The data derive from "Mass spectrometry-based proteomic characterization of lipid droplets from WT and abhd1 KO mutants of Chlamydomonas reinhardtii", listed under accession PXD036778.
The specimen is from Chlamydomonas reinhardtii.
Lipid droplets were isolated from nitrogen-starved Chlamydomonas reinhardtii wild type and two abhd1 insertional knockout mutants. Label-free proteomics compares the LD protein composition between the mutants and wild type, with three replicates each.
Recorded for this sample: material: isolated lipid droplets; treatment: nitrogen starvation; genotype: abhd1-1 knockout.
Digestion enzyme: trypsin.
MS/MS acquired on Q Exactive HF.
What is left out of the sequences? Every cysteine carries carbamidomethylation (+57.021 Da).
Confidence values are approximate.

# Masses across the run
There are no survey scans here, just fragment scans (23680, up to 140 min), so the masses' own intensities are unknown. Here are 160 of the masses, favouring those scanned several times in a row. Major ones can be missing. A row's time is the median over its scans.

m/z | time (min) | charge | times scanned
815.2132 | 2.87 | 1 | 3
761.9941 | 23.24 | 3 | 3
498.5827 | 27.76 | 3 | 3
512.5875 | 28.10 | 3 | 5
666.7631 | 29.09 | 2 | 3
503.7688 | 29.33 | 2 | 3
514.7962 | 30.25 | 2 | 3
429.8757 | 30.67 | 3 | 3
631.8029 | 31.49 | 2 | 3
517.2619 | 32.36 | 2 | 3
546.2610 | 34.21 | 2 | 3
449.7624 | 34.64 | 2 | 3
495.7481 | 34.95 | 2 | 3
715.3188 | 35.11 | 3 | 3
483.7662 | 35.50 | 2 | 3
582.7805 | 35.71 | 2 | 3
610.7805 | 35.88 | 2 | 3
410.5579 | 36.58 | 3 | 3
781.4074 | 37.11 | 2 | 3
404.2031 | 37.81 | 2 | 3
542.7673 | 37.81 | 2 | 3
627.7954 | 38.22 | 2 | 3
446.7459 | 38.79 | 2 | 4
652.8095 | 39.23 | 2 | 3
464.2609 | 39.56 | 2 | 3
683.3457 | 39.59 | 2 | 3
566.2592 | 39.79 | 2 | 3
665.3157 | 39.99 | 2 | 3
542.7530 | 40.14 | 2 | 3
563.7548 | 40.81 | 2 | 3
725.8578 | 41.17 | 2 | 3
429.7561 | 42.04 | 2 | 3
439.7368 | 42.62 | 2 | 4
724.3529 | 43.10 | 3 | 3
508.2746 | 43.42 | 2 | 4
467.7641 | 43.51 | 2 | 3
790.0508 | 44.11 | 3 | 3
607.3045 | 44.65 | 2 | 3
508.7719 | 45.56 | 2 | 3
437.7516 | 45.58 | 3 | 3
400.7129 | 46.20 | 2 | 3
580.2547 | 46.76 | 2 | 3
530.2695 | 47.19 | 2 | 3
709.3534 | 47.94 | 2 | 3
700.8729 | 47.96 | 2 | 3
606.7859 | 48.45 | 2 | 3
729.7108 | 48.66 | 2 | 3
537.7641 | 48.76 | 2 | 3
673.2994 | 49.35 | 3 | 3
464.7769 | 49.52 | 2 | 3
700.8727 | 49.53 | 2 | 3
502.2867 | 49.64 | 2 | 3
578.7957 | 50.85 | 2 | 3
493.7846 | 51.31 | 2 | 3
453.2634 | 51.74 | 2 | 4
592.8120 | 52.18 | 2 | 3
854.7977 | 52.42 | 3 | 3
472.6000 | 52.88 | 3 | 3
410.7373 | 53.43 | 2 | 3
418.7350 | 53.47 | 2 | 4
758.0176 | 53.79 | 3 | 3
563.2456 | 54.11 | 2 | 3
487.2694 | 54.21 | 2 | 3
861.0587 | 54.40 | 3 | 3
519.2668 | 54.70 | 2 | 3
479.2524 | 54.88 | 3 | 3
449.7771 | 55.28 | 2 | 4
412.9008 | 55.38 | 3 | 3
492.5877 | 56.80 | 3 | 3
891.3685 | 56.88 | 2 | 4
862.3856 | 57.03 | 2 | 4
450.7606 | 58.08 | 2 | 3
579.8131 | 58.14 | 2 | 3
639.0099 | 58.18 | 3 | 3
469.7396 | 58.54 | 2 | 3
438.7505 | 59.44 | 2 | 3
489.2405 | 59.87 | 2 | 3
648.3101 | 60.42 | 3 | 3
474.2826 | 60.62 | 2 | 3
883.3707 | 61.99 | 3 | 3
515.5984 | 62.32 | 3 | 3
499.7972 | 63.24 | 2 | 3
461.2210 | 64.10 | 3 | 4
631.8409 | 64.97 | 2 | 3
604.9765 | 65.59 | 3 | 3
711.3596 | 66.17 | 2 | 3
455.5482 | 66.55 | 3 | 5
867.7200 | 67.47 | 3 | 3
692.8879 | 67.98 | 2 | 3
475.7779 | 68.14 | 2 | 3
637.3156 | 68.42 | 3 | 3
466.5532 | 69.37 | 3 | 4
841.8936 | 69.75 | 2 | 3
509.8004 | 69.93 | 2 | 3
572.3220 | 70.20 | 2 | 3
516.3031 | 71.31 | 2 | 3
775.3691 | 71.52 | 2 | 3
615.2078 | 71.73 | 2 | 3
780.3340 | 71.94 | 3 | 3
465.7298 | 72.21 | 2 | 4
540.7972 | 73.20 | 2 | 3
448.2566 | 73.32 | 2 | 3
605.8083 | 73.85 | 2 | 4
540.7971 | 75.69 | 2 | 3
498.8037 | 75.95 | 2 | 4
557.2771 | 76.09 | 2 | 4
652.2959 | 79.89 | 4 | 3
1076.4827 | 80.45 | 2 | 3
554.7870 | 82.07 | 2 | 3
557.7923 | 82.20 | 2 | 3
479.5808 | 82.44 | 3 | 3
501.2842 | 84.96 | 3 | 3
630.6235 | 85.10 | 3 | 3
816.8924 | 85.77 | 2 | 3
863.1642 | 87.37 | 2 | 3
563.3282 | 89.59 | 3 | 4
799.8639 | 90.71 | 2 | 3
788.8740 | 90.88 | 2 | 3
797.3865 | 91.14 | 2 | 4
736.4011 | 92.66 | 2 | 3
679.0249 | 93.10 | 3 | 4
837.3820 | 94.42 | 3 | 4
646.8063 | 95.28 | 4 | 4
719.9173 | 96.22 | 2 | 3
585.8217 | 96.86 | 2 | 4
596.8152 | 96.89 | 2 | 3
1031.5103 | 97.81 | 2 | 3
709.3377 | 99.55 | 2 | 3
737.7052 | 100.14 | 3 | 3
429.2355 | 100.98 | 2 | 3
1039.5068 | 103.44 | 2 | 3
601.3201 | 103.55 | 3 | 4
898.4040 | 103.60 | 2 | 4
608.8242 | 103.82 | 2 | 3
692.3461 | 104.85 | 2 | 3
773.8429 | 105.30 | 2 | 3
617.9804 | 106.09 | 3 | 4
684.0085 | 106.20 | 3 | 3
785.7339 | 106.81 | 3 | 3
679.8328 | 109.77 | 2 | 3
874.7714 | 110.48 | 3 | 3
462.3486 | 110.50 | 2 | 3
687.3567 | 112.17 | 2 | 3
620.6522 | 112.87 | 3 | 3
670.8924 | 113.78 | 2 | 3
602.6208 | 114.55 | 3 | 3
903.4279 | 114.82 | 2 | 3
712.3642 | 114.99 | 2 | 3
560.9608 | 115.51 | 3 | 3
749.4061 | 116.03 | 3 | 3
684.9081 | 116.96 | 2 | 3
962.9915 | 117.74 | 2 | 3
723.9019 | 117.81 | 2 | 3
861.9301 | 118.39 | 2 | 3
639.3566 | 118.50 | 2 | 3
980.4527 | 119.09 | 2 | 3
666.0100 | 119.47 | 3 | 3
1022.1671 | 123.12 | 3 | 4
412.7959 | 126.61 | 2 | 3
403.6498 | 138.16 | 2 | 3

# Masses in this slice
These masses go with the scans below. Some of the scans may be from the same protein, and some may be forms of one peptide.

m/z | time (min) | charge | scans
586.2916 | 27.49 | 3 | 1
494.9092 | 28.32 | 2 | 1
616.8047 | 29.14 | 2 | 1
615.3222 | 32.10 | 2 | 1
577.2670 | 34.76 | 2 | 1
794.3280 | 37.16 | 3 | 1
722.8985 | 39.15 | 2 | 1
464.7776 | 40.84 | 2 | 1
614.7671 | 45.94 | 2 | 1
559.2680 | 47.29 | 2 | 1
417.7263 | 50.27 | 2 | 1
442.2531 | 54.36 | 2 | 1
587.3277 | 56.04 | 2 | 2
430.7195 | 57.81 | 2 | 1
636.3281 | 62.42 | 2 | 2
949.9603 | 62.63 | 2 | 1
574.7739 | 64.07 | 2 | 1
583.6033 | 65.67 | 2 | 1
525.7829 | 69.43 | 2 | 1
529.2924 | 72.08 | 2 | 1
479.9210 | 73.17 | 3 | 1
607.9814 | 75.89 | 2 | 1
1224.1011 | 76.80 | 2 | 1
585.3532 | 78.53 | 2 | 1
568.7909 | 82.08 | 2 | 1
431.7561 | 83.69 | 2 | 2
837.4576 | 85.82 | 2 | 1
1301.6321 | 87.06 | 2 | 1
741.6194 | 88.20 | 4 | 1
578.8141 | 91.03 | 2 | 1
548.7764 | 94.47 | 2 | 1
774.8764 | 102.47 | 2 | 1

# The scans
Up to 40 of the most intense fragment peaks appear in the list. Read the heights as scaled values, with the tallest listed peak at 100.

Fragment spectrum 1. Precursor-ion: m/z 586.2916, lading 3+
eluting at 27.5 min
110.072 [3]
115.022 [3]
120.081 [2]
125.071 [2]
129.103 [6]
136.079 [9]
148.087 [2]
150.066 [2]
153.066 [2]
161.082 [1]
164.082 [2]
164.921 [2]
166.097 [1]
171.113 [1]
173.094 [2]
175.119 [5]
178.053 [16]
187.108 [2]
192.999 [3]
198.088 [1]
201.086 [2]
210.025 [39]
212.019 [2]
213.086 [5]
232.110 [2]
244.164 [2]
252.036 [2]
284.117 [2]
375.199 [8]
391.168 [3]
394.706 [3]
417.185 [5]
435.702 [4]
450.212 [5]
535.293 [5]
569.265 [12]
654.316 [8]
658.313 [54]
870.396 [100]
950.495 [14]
Fragment assignments:
870.396,y(8)
658.313,y(6)
569.265,y(5)-H2O
375.199,y(3)
654.316,y(13)^2
175.119,y(1)
213.086,internal PD
435.702,y(8)^2
110.072,Imm-H
394.706,b(8)^2
125.071,b(2)-NH3^2
201.086,internal AE
173.094,internal AE-CO
Candidate: KHSPPSGPVPDAPDAER - 90%

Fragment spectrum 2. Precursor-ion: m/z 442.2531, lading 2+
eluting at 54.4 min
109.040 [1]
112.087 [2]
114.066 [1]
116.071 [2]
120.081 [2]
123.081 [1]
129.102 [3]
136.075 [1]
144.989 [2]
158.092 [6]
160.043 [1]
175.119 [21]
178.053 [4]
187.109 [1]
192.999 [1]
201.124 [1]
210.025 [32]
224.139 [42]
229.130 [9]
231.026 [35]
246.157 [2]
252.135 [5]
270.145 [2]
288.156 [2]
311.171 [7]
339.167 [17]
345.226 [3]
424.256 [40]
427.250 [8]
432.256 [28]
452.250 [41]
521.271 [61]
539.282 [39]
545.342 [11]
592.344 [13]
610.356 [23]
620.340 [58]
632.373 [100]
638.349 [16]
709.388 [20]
Fragment assignments: none made
Candidate: unknown

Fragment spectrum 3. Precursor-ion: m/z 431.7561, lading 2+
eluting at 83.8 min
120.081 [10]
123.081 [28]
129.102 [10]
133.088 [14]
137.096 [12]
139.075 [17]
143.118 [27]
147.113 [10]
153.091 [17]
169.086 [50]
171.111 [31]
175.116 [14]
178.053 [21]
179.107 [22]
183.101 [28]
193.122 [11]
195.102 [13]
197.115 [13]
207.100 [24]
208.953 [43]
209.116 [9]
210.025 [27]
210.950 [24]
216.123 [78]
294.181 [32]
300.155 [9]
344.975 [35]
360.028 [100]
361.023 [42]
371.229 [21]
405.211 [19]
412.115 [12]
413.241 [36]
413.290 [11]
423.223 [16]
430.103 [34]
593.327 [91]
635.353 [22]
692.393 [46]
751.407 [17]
Fragment assignments:
593.327,y(5)
692.393,y(6)
171.111,b(2)
143.118,a(2)
405.211,y(3)-H2O
423.223,y(3)
147.113,y(1)
129.102,y(1)-H2O
Candidate: IGVAVLM(diox)K - 90%

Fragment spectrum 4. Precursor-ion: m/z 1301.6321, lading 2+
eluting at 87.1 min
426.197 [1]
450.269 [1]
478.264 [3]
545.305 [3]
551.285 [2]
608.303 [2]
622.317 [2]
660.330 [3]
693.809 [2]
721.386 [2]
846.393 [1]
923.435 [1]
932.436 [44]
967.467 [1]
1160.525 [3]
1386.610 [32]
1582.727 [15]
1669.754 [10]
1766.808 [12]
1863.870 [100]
Fragment assignments:
1863.870,y(18)
932.436,y(18)^2
1386.610,y(13)
1582.727,y(15)
1766.808,y(17)
1669.754,y(16)
545.305,y(5)
660.330,y(6)
478.264,internal PPSPV
1160.525,y(11)
608.303,internal PVPEAN
721.386,b(8)-H2O
693.809,y(13)^2
923.435,y(18)-H2O^2
846.393,y(8)
Candidate: VTIEGPAAPPSPVPEANEADDEAVAR - 90%

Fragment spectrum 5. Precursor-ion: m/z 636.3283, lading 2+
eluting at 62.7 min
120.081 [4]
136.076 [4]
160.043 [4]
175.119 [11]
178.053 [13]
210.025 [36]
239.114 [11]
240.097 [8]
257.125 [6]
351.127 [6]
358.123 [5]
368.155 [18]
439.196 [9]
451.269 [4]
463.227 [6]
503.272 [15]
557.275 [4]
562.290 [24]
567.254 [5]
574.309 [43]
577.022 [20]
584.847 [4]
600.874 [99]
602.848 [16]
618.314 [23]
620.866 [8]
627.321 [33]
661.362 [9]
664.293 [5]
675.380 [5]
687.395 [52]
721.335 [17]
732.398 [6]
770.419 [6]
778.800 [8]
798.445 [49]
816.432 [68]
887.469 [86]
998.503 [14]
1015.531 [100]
Fragment assignments:
1015.531,y(9)
887.469,y(8)
816.432,y(7)
687.395,y(6)
574.309,y(5)
627.321,precursor-H2O^2
368.155,b(3)-NH3
503.272,y(4)
998.503,y(9)-NH3
239.114,b(2)-H2O
175.119,y(1)
439.196,b(4)-NH3
240.097,b(2)-NH3
257.125,b(2)
567.254,b(5)-H2O
Candidate: QQQAELAAAWR - 99%

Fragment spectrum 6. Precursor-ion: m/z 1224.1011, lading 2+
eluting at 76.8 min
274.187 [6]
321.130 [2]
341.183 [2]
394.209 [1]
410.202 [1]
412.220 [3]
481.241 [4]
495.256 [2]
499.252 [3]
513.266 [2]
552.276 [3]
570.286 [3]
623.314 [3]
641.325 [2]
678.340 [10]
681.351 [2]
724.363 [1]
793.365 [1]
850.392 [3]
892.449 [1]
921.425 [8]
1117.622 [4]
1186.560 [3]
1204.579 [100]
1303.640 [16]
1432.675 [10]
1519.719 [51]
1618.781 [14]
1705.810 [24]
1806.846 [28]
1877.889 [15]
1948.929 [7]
Fragment assignments:
1204.579,y(12)
1519.719,y(15)
1806.846,y(18)
1705.810,y(17)
1303.640,y(13)
1877.889,y(19)
1618.781,y(16)
678.340,y(6)
1432.675,y(14)
921.425,y(9)
1948.929,y(20)
274.187,y(2)
481.241,b(6)-H2O
1186.560,y(12)-H2O
552.276,b(7)-H2O
412.220,internal PTAAA
623.314,b(8)-H2O
499.252,b(6)
570.286,b(7)
850.392,y(8)
641.325,b(8)
341.183,internal AAPT
513.266,internal PTAAAT
724.363,b(9)-H2O
410.202,b(5)-H2O
793.365,y(7)
Candidate: SAAPTAAATSVSEVPSVAGDSTTDVR - 99%

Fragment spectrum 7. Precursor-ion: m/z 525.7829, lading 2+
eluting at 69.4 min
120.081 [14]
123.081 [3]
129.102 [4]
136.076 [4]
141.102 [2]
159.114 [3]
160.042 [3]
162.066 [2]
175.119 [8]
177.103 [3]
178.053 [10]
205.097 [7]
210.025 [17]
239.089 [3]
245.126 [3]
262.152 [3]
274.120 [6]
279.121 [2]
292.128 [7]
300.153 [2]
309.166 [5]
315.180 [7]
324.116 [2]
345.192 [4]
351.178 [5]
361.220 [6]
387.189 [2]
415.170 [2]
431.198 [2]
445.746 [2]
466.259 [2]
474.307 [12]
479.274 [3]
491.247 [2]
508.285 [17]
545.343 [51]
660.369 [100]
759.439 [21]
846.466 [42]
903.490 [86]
Fragment assignments:
660.369,y(6)
903.490,y(9)
545.343,y(5)
846.466,y(8)
759.439,y(7)
120.081,Imm-F
474.307,y(4)
175.119,y(1)
205.097,b(2)
292.128,b(3)
361.220,y(3)
274.120,b(3)-H2O
262.152,y(2)
177.103,a(2)
245.126,y(2)-NH3
Candidate: FGSVDALVSR - 99%

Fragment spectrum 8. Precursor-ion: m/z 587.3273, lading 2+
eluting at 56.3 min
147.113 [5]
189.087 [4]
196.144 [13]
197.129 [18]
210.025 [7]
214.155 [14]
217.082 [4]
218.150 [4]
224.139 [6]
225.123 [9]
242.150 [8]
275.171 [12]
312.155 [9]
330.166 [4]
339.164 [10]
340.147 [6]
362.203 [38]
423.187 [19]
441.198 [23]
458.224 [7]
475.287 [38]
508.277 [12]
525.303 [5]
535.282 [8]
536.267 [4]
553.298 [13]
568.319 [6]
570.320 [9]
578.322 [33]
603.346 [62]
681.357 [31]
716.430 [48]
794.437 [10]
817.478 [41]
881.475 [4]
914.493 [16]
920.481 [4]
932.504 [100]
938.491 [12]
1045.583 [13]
Fragment assignments:
932.504,y(9)
603.346,y(6)
716.430,y(7)
817.478,y(8)
475.287,y(5)
362.203,y(4)
578.322,precursor-H2O^2
681.357,b(6)-H2O
441.198,b(4)-NH3
914.493,y(9)-H2O
214.155,a(2)
1045.583,y(10)
553.298,b(5)-H2O
938.491,b(9)-H2O
275.171,y(3)
794.437,b(7)-H2O
339.164,b(3)-H2O
225.123,b(2)-NH3
312.155,internal LDT-H2O
242.150,b(2)
458.224,b(4)
340.147,b(3)-NH3
224.139,b(2)-H2O
147.113,y(1)
217.082,internal DT
330.166,internal LDT
881.475,b(8)-H2O
189.087,internal DT-CO
218.150,y(2)
Candidate: QLDTIQLSGAK - 99%

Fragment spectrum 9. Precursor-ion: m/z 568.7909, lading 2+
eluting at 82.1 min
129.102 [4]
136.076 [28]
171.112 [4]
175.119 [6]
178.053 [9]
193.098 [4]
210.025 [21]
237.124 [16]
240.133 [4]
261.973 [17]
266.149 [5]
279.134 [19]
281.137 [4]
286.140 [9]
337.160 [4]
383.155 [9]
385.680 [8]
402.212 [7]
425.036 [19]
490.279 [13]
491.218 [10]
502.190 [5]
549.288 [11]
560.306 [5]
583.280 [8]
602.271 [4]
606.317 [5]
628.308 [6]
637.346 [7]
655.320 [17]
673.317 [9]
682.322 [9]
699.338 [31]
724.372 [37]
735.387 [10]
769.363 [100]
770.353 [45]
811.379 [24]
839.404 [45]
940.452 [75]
Fragment assignments:
940.452,y(8)
839.404,y(7)
724.372,y(6)
490.279,y(4)
402.212,y(3)-NH3
637.346,y(5)
175.119,y(1)
Candidate: VPTDSFAPFR - 99%

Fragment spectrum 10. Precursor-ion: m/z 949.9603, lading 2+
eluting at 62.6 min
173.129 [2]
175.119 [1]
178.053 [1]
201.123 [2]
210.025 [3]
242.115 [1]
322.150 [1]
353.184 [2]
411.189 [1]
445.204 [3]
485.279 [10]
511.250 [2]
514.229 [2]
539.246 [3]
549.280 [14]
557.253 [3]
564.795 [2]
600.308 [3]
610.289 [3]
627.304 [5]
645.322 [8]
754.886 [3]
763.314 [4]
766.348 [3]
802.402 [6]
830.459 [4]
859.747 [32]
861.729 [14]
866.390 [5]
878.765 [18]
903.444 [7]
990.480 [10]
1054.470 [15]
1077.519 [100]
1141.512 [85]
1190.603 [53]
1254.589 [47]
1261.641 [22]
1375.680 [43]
Fragment assignments:
1077.519,y(11)-CH4SO
1141.512,y(11)
1190.603,y(12)-CH4SO
1254.589,y(12)
1375.680,y(14)-CH4SO
1261.641,y(13)-CH4SO
1054.470,y(10)
549.280,y(5)
485.279,y(5)-CH4SO
990.480,y(10)-CH4SO
645.322,b(7)
802.402,y(8)-CH4SO
866.390,y(8)
627.304,b(7)-H2O
557.253,b(6)-NH3
600.308,y(6)-CH4SO
201.123,b(2)
173.129,a(2)
175.119,y(1)
322.150,y(2)
Candidate: SLSTANAISSTTTDGGLM(ox)R - 90%

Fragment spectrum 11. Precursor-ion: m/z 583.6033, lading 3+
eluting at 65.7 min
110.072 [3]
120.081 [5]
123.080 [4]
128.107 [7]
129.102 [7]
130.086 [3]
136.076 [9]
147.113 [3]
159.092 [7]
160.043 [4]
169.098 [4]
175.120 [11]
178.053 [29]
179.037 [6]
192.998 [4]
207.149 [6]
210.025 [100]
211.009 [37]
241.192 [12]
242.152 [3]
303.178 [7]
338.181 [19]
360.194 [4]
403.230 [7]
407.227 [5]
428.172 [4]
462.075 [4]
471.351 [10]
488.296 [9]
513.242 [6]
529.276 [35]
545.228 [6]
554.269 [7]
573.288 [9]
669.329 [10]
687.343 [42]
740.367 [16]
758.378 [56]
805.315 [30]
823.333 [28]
Fragment assignments:
758.378,y(7)
687.343,y(6)
529.276,y(4)
805.315,b(6)-H2O
823.333,b(6)
740.367,y(7)-H2O
175.120,y(1)
669.329,y(6)-H2O
136.076,Imm-Y
303.178,y(2)
159.092,Imm-W
545.228,b(4)
169.098,internal PA
Candidate: QTWEYDPAAGTPEQR - 98%

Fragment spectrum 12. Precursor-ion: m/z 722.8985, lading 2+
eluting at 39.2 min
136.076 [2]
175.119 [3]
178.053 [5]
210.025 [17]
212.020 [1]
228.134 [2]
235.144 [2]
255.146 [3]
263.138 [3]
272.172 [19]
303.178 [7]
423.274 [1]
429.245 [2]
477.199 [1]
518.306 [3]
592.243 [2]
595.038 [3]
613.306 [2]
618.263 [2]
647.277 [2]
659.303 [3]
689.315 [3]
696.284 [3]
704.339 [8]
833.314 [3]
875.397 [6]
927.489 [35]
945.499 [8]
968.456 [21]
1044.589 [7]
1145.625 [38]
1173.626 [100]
Fragment assignments:
1173.626,b(11)
1145.625,a(11)
927.489,y(9)
272.172,y(2)
1044.589,b(10)
255.146,y(2)-NH3
175.119,y(1)
263.138,b(2)
518.306,b(4)
235.144,a(2)
136.076,Imm-Y
Candidate: YVVRPSSGVVEPR - 99%

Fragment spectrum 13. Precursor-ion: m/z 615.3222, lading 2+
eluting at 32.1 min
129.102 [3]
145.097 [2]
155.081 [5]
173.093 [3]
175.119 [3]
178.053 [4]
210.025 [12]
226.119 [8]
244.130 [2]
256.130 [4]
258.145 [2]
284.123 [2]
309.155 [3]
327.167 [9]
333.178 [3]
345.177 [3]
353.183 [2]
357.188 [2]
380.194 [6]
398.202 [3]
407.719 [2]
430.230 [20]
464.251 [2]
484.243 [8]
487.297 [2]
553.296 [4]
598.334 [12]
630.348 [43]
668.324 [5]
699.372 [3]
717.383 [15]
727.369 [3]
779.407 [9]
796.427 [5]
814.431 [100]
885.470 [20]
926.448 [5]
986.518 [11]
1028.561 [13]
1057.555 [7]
Fragment assignments:
814.431,y(8)
630.348,y(6)
885.470,y(9)
717.383,y(7)
986.518,y(10)
327.167,b(4)-H2O
226.119,b(3)-H2O
484.243,internal PSLAD
1057.555,y(11)
155.081,b(2)-H2O
796.427,y(8)-H2O
256.130,internal APS
553.296,internal PSPSLA
173.093,b(2)
398.202,b(5)-H2O
345.177,b(4)
129.102,y(1)-H2O
333.178,y(3)
699.372,y(7)-H2O
353.183,internal APSP
407.719,y(8)^2
145.097,a(2)
244.130,b(3)
Candidate: ATATAPSPSLADK - 99%

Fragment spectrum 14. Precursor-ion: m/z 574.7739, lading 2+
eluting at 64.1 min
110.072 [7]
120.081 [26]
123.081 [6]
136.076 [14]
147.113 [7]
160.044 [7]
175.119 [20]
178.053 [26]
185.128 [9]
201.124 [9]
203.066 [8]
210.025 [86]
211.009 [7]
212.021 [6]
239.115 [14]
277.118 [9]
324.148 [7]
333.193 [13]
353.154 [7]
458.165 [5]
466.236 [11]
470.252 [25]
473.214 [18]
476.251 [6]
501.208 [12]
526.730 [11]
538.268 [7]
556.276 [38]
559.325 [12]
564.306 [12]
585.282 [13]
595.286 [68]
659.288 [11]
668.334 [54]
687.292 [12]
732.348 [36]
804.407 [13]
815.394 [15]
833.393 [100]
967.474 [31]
Fragment assignments:
833.393,y(6)
732.348,y(5)
120.081,Imm-F
470.252,y(3)
333.193,y(2)
585.282,y(4)
501.208,internal TFDH
203.066,b(2)
110.072,Imm-H
147.113,y(1)
Candidate: SDITFDHWK - 99%

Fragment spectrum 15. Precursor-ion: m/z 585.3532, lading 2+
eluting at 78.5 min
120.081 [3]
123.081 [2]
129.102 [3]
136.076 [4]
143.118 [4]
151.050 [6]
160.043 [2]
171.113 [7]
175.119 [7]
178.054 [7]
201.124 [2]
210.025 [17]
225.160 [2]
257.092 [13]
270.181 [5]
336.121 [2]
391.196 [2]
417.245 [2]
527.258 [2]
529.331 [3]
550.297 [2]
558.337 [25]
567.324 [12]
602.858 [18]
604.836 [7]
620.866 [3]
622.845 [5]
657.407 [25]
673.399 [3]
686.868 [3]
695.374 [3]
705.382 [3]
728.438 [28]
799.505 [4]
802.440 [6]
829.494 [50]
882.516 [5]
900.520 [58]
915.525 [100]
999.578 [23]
Fragment assignments:
900.520,y(9)
829.494,y(8)
728.438,y(7)
657.407,y(6)
558.337,y(5)
999.578,y(10)
171.113,b(2)
175.119,y(1)
882.516,b(10)
270.181,b(3)
143.118,a(2)
Candidate: AVVATAVGNVLR - 99%

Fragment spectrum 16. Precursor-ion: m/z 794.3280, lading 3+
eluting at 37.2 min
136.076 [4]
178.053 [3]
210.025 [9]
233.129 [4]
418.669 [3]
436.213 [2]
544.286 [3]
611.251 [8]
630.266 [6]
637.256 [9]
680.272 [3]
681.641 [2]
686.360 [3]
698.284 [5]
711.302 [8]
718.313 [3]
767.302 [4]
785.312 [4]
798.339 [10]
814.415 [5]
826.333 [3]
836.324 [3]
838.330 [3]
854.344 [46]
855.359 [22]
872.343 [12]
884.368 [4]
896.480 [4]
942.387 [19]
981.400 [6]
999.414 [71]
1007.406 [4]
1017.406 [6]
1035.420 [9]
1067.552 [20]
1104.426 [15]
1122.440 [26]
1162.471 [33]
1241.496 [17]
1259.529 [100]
Fragment assignments:
1259.529,y(12)
999.414,y(10)
854.344,b(10)-H2O
1162.471,y(11)
1122.440,b(12)
855.359,y(8)
942.387,y(9)
1104.426,b(12)-H2O
872.343,b(10)
798.339,y(7)
1035.420,b(11)
637.256,y(5)-NH3
611.251,b(7)
711.302,y(6)
630.266,y(12)^2
1017.406,b(11)-H2O
981.400,y(10)-H2O
698.284,b(8)
767.302,b(9)-H2O
136.076,Imm-Y
785.312,b(9)
838.330,y(8)-NH3
680.272,b(8)-H2O
436.213,y(4)
Candidate: HGSGSGQSSSYSPYGSGSGW(diox)SSSR - 90%

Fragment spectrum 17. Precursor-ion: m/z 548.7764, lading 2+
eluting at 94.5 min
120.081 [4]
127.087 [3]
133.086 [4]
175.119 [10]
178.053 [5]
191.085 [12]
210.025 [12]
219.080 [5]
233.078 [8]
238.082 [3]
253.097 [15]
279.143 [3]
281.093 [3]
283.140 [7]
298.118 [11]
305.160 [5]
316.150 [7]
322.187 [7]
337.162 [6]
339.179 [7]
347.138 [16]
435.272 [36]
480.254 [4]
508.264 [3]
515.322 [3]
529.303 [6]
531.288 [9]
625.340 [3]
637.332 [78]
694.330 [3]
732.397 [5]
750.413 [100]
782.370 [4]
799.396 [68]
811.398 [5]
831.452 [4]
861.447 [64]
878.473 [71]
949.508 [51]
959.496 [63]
Fragment assignments:
750.413,y(6)
637.332,y(5)
878.473,y(7)
861.447,y(7)-NH3
949.508,y(8)
435.272,y(3)
347.138,b(3)
191.085,a(2)
175.119,y(1)
322.187,y(2)
283.140,b(3)-CH4SO
316.150,internal LSD
305.160,y(2)-NH3
732.397,y(6)-H2O
219.080,b(2)
120.081,Imm-F
Candidate: M(ox)AQLSDLFR - 99%

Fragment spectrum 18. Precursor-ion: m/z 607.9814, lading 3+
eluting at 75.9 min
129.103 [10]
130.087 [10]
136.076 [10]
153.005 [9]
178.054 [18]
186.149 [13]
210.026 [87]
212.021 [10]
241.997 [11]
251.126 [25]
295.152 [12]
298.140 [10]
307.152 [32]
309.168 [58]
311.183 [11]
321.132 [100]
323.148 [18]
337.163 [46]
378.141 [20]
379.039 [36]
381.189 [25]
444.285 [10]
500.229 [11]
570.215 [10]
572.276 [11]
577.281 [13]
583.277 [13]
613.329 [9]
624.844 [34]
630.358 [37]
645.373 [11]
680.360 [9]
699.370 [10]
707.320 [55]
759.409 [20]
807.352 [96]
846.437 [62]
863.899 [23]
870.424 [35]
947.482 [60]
Fragment assignments:
846.437,y(7)
947.482,y(8)
630.358,y(5)
759.409,y(6)
500.229,b(5)-H2O
130.087,y(1)-NH3
129.103,y(1)-H2O
613.329,b(6)-H2O
Candidate: TTLDSLTAATSENQQLK with an M+1 precursor - 90%

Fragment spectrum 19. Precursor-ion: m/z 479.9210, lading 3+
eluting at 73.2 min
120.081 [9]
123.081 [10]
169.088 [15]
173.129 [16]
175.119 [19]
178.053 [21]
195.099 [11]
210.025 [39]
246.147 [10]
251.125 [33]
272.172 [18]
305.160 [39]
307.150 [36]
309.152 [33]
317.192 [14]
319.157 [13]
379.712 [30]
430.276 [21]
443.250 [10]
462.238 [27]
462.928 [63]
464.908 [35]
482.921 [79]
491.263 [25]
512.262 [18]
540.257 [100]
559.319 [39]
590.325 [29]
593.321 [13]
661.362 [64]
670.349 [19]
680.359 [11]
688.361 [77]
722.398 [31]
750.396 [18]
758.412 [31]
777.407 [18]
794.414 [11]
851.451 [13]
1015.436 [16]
Fragment assignments:
540.257,b(4)
688.361,y(6)
559.319,y(5)
722.398,a(6)
430.276,y(4)
670.349,y(6)-H2O
175.119,y(1)
512.262,a(4)
750.396,b(6)
317.192,y(3)
319.157,b(5)^2
Candidate: YRGYPIEELAAR - 99%

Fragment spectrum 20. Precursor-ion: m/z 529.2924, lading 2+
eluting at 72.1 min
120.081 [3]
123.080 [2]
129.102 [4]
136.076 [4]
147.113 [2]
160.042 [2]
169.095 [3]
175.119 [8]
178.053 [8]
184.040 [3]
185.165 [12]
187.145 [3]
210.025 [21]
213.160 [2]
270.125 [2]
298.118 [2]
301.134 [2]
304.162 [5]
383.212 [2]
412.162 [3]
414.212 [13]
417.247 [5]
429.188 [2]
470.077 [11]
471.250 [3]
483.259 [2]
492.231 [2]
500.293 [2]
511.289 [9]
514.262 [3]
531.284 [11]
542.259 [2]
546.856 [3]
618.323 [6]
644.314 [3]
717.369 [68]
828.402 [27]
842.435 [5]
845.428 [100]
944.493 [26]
Fragment assignments:
845.428,y(6)
717.369,y(5)
828.402,y(6)-NH3
944.493,y(7)
414.212,y(6)-H2O^2
185.165,a(2)
531.284,y(4)
175.119,y(1)
417.247,y(3)
304.162,y(2)
514.262,y(4)-NH3
429.188,internal QWN
213.160,b(2)
Candidate: LVQWNIER - 99%

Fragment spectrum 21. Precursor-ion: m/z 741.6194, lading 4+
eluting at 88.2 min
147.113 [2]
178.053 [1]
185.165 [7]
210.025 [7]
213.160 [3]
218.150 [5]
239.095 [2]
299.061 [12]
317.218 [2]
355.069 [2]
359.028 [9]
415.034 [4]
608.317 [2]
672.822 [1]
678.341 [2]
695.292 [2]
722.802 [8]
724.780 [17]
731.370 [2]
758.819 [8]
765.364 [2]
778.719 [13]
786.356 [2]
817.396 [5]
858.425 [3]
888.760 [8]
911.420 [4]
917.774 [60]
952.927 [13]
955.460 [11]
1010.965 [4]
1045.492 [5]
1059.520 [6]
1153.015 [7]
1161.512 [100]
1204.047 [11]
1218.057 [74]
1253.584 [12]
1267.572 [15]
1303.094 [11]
Fragment assignments:
917.774,y(24)^3
1267.572,b(22)^2
778.719,y(20)^3
955.460,y(25)^3
888.760,y(23)^3
185.165,a(2)
218.150,y(2)
213.160,b(2)
858.425,y(15)^2
317.218,y(3)
608.317,y(11)^2
147.113,y(1)
678.341,b(17)^3
Candidate: VLSSQN(deam)GREYLLEEEQRGGEEEIVAK - 85% / anything else - 15%

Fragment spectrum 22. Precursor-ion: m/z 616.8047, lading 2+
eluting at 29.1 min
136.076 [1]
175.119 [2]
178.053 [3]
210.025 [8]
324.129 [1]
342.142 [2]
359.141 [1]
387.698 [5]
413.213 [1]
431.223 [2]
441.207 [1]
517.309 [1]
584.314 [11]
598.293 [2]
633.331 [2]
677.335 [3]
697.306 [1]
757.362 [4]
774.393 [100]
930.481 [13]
Fragment assignments:
774.393,y(7)
930.481,y(9)
387.698,y(7)^2
757.362,y(7)-NH3
677.335,y(6)
342.142,b(5)-H2O
175.119,y(1)
441.207,b(6)-H2O
517.309,y(5)
Candidate: AGSSGVPCTVAAR - 90%

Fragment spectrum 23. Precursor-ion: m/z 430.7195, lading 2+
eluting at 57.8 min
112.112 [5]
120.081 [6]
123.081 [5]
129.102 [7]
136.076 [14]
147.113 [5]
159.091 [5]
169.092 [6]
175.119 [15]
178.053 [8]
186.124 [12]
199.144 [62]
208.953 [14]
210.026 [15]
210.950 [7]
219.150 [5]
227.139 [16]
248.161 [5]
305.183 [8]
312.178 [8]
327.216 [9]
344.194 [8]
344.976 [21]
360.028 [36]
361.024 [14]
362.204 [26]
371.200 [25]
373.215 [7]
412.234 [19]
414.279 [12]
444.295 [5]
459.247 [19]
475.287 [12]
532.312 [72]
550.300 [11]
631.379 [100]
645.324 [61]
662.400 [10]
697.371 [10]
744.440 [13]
Fragment assignments:
136.076,Imm-Y
550.300,y(6)
697.371,y(7)
129.102,y(1)-H2O
120.081,Imm-F
147.113,y(1)
Candidate: YFAGFGAK - 65% / anything else - 35%

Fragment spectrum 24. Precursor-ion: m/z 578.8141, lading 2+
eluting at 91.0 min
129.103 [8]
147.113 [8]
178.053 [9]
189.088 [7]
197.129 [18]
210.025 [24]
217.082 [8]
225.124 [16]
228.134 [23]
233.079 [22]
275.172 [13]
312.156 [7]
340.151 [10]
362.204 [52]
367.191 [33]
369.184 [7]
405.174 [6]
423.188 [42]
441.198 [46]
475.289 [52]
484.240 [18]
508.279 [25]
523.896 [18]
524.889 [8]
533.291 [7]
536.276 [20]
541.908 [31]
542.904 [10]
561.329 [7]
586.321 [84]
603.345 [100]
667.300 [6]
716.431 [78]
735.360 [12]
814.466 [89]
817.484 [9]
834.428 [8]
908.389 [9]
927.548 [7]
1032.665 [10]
Relative to scan 8, this peptide measures about 17.03 Da lighter. Shared peaks include that scan's y(1), y(3), y(4), y(5), y(6), y(7) and y(8). Moved by the same mass: scan 8's b(2) to 225.124, b(4) to 441.198.
Fragment assignments:
603.345,y(6)
586.321,y(6)-NH3
716.431,y(7)
362.204,y(4)
475.289,y(5)
441.198,b(4)
423.188,b(4)-H2O
536.276,b(5)-H2O
197.129,a(2)
225.124,b(2)
275.172,y(3)
340.151,b(3)
817.484,y(8)
129.103,y(1)-H2O
217.082,internal DT
147.113,y(1)
189.088,internal DT-CO
312.156,a(3)
Candidate: (pyro)-QLDTIQLSGAK - 99%

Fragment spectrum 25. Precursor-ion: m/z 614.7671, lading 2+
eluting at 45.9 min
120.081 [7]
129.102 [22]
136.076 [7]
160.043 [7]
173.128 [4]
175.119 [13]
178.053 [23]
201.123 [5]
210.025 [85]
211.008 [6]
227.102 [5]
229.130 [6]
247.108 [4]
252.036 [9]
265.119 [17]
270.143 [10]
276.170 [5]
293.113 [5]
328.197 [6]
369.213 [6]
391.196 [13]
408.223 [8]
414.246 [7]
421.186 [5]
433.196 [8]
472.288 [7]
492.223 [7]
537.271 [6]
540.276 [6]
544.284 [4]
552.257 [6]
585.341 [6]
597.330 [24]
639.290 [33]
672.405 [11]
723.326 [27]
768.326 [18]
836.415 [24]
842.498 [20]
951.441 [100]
Fragment assignments:
639.290,y(5)
129.102,y(1)-H2O
768.326,y(6)
265.119,a(2)
433.196,y(7)^2
120.081,Imm-F
136.076,Imm-Y
492.223,y(4)
421.186,y(3)
293.113,b(2)
Candidate: EYAPEFANCK - 99%

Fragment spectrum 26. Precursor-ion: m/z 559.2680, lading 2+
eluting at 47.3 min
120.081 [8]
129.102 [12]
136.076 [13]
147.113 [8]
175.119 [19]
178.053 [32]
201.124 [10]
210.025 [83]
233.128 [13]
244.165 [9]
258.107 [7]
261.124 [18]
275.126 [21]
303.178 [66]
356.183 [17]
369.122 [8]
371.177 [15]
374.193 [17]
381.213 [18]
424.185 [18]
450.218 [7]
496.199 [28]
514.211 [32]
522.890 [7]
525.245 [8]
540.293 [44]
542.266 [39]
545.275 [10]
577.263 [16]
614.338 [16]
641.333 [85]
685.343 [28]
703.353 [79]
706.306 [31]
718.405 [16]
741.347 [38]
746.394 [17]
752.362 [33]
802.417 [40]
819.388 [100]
Fragment assignments: none made
Candidate: not identified

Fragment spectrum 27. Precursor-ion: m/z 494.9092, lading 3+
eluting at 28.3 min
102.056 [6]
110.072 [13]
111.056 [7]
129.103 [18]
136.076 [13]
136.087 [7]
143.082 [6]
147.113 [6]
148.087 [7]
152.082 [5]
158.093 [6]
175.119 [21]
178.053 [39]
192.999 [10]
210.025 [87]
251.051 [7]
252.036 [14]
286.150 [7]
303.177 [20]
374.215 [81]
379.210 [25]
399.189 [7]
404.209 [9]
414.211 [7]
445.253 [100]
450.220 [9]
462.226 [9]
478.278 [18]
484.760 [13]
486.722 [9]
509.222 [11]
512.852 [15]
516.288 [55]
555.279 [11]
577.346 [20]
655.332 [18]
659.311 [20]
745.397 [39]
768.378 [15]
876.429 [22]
Fragment assignments:
445.253,y(5)
374.215,y(4)
516.288,y(6)
379.210,b(3)
175.119,y(1)
303.177,y(3)
577.346,b(5)
478.278,b(4)
110.072,Imm-H
286.150,y(3)-NH3
158.093,y(1)-NH3
143.082,internal AA
Candidate: LQHVVDDCAAAAGR - 99%

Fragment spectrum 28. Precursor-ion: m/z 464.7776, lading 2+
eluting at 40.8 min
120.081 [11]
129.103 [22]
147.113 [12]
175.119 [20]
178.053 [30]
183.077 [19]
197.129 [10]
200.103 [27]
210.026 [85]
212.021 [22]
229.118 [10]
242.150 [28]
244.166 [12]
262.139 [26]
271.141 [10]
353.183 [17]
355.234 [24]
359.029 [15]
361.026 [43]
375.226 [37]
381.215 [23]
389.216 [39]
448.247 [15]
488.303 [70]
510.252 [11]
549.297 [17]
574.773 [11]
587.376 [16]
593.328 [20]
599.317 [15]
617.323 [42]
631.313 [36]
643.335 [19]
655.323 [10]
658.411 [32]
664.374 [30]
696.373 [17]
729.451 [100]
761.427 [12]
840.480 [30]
Fragment assignments:
729.451,y(7)
488.303,y(4)
375.226,y(3)
658.411,y(6)
840.480,y(8)-NH3
242.150,internal AAV
200.103,b(2)
262.139,y(2)
355.234,internal AAVL
129.103,y(1)-H2O
183.077,b(2)-NH3
587.376,y(5)
147.113,y(1)
271.141,b(3)
Candidate: AQAAVLLDK - 99%

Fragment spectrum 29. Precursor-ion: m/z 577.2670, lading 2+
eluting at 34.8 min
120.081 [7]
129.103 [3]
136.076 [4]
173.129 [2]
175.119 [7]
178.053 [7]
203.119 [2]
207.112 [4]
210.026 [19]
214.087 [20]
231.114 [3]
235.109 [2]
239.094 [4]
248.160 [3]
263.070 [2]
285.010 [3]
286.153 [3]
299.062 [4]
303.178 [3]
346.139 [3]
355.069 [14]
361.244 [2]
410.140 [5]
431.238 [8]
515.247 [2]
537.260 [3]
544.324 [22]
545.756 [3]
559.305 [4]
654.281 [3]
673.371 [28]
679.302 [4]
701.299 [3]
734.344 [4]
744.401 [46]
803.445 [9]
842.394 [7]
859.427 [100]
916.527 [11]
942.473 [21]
Fragment assignments:
859.427,y(7)
744.401,y(6)
673.371,y(5)
544.324,y(4)
942.473,y(8)-CH4SO
431.238,y(3)
842.394,y(7)-NH3
120.081,Imm-F
175.119,y(1)
410.140,b(3)
346.139,b(3)-CH4SO
231.114,b(2)-CH4SO
303.178,y(2)
286.153,y(2)-NH3
263.070,internal M(ox)D
Candidate: FM(ox)DAELQQR - 99%

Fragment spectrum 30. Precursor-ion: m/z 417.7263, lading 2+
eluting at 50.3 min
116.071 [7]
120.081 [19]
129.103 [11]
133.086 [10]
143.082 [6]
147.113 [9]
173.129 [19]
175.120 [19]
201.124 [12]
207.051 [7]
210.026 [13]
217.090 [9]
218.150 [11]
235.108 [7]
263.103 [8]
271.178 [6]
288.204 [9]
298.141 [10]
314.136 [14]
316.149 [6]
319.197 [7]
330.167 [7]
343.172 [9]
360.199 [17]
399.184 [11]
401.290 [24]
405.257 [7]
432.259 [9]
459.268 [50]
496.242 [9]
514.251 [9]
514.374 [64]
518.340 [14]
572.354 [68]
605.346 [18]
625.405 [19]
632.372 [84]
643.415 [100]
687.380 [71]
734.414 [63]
Fragment assignments:
687.380,y(6)
572.354,y(5)
459.268,y(4)
120.081,Imm-F
175.120,y(1)
360.199,y(3)
343.172,y(3)-NH3
263.103,b(2)
235.108,a(2)
Candidate: FDIVNAR - 99%

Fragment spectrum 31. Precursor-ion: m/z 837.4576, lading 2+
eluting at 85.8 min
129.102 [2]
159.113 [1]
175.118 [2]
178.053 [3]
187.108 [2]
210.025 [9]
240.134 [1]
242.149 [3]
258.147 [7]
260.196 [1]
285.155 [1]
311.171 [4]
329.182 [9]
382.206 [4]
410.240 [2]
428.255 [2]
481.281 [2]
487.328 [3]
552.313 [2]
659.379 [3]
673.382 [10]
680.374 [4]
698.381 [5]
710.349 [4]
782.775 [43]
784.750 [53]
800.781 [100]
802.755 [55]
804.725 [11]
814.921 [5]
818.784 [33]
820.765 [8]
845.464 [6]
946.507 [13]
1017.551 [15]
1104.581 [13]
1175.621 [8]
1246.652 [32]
Fragment assignments:
1246.652,y(14)
1017.551,y(11)
946.507,y(10)
1104.581,y(12)
673.382,y(7)
329.182,b(4)
1175.621,y(13)
258.147,b(3)
845.464,y(9)
311.171,b(4)-H2O
487.328,y(5)
242.149,internal VAA
552.313,b(7)-H2O
187.108,b(2)
410.240,b(5)-H2O
481.281,b(6)-H2O
428.255,b(5)
129.102,y(1)-H2O
240.134,b(3)-H2O
260.196,y(2)
159.113,a(2)
Candidate: SVAAVAASATTAGEGAVLK - 99%

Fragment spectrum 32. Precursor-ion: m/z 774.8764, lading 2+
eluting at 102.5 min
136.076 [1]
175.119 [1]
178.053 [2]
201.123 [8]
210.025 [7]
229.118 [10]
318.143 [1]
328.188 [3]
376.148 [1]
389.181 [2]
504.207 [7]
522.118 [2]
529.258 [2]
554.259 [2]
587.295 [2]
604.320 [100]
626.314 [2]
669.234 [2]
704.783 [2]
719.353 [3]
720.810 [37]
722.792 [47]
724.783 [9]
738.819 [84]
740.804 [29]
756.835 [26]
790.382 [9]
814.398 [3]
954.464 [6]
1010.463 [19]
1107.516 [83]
Fragment assignments:
604.320,y(5)
1107.516,y(10)
1010.463,y(9)
229.118,b(2)
790.382,y(7)
201.123,a(2)
504.207,internal PGYAD
719.353,y(6)
328.188,b(3)
587.295,y(5)-NH3
554.259,y(10)^2
389.181,internal PGYA
175.119,y(1)
136.076,Imm-Y
318.143,internal PGY
Candidate: DLVNPGYADPFNAR - 99%

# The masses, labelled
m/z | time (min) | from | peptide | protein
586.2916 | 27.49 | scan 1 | KHSPPSGPVPDAPDAER | Terpene cyclase/mutase family member (A0A2K3E5J2)
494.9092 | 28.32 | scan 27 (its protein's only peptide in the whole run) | LQHVVDDCAAAAGR | Uncharacterized protein (A0A2K3CX72) (rests on one peptide)
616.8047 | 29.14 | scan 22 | AGSSGVPCTVAAR | DUF676 domain-containing protein (A0A2K3DRS6)
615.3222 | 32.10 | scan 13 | ATATAPSPSLADK | PORA
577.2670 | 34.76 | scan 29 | FM(ox)DAELQQR | Clathrin adaptor alpha/beta/gamma-adaptin appendage Ig-like subdomain domain-containing protein (A0A2K3D282)
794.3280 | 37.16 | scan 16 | HGSGSGQSSSYSPYGSGSGW(diox)SSSR | HRNR of Homo sapiens, a contaminant
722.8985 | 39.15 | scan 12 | YVVRPSSGVVEPR | Uncharacterized protein (A8IWT7)
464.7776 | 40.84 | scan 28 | AQAAVLLDK | riboflavin kinase (A0A2K3E6B3)
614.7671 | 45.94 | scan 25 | EYAPEFANCK | Uncharacterized protein (A8IWT7)
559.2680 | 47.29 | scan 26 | unlabelled | -
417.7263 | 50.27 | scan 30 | FDIVNAR | Endonuclease/exonuclease/phosphatase domain-containing protein (A0A2K3CR77)
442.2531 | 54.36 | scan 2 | unlabelled | -
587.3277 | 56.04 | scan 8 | QLDTIQLSGAK | Uncharacterized protein (A8IWT7)
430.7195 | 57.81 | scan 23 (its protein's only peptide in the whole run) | YFAGFGAK (uncertain) | Ketoreductase domain-containing protein (A8I4J6), if the peptide is right (rests on one peptide)
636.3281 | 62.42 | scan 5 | QQQAELAAAWR | Endonuclease/exonuclease/phosphatase domain-containing protein (A0A2K3CR77)
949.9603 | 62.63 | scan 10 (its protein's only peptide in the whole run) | SLSTANAISSTTTDGGLM(ox)R | Uncharacterized protein (A0A2K3CV38) (rests on one peptide)
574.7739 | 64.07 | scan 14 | SDITFDHWK | Endonuclease/exonuclease/phosphatase domain-containing protein (A0A2K3CR77)
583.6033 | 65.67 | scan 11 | QTWEYDPAAGTPEQR | Terpene cyclase/mutase family member (A0A2K3E5J2)
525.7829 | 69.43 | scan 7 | FGSVDALVSR | riboflavin kinase (A0A2K3E6B3)
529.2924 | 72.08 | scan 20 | LVQWNIER | Endonuclease/exonuclease/phosphatase domain-containing protein (A0A2K3CR77)
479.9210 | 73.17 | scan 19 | YRGYPIEELAAR | Citrate synthase (A0A2K3DVJ7)
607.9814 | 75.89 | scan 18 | TTLDSLTAATSENQQLK with an M+1 precursor | Uncharacterized protein (A8IWT7)
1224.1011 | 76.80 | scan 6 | SAAPTAAATSVSEVPSVAGDSTTDVR | Uncharacterized protein (A8IWT7)
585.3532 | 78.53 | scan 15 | AVVATAVGNVLR | DUF676 domain-containing protein (A0A2K3DRS6)
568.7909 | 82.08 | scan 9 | VPTDSFAPFR | Putative sphingomylinase (Q0ZAI8)
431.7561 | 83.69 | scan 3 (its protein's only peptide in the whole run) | IGVAVLM(diox)K | EF-hand domain-containing protein (A8I3M2) (rests on one peptide)
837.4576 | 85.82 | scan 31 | SVAAVAASATTAGEGAVLK | Uncharacterized protein (A0A2K3DMT2)
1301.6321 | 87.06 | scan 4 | VTIEGPAAPPSPVPEANEADDEAVAR | Uncharacterized protein (A8IWT7)
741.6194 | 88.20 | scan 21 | VLSSQN(deam)GREYLLEEEQRGGEEEIVAK | H(+)-exporting diphosphatase (A8J0B0)
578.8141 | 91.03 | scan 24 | (pyro)-QLDTIQLSGAK | Uncharacterized protein (A8IWT7)
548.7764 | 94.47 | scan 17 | M(ox)AQLSDLFR | Endonuclease/exonuclease/phosphatase domain-containing protein (A0A2K3CR77)
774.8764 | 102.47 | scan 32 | DLVNPGYADPFNAR | Endonuclease/exonuclease/phosphatase domain-containing protein (A0A2K3CR77)

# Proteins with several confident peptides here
- Scans 1 and 11: 2 peptides of Terpene cyclase/mutase family member (CHLRE_01g011100v5, A0A2K3E5J2). These scans cover residues 25-39 and 76-92 of its 774 residues.
- Scans 4, 6, 8, 12, 18, 24 and 25: 6 peptides of Uncharacterized protein (CHLRE_03g196900v5, A8IWT7). These scans cover residues 52-64, 78-87, 123-174, 177-193 and 209-219 of its 257 residues.
- Scans 5, 14, 17, 20, 30 and 32: 6 peptides of Endonuclease/exonuclease/phosphatase domain-containing protein (CHLRE_17g733950v5, A0A2K3CR77). These scans cover residues 48-55, 135-141, 204-212, 216-226 and 336-358 of its 406 residues.
- Scans 7 and 28: 2 peptides of riboflavin kinase (CHLRE_01g025250v5, A0A2K3E6B3). These scans cover residues 354-363 and 382-390 of its 390 residues.
- Scans 15 and 22: 2 peptides of DUF676 domain-containing protein (CHLRE_05g233850v5, A0A2K3DRS6). These scans cover residues 334-346 and 922-933 of its 1035 residues.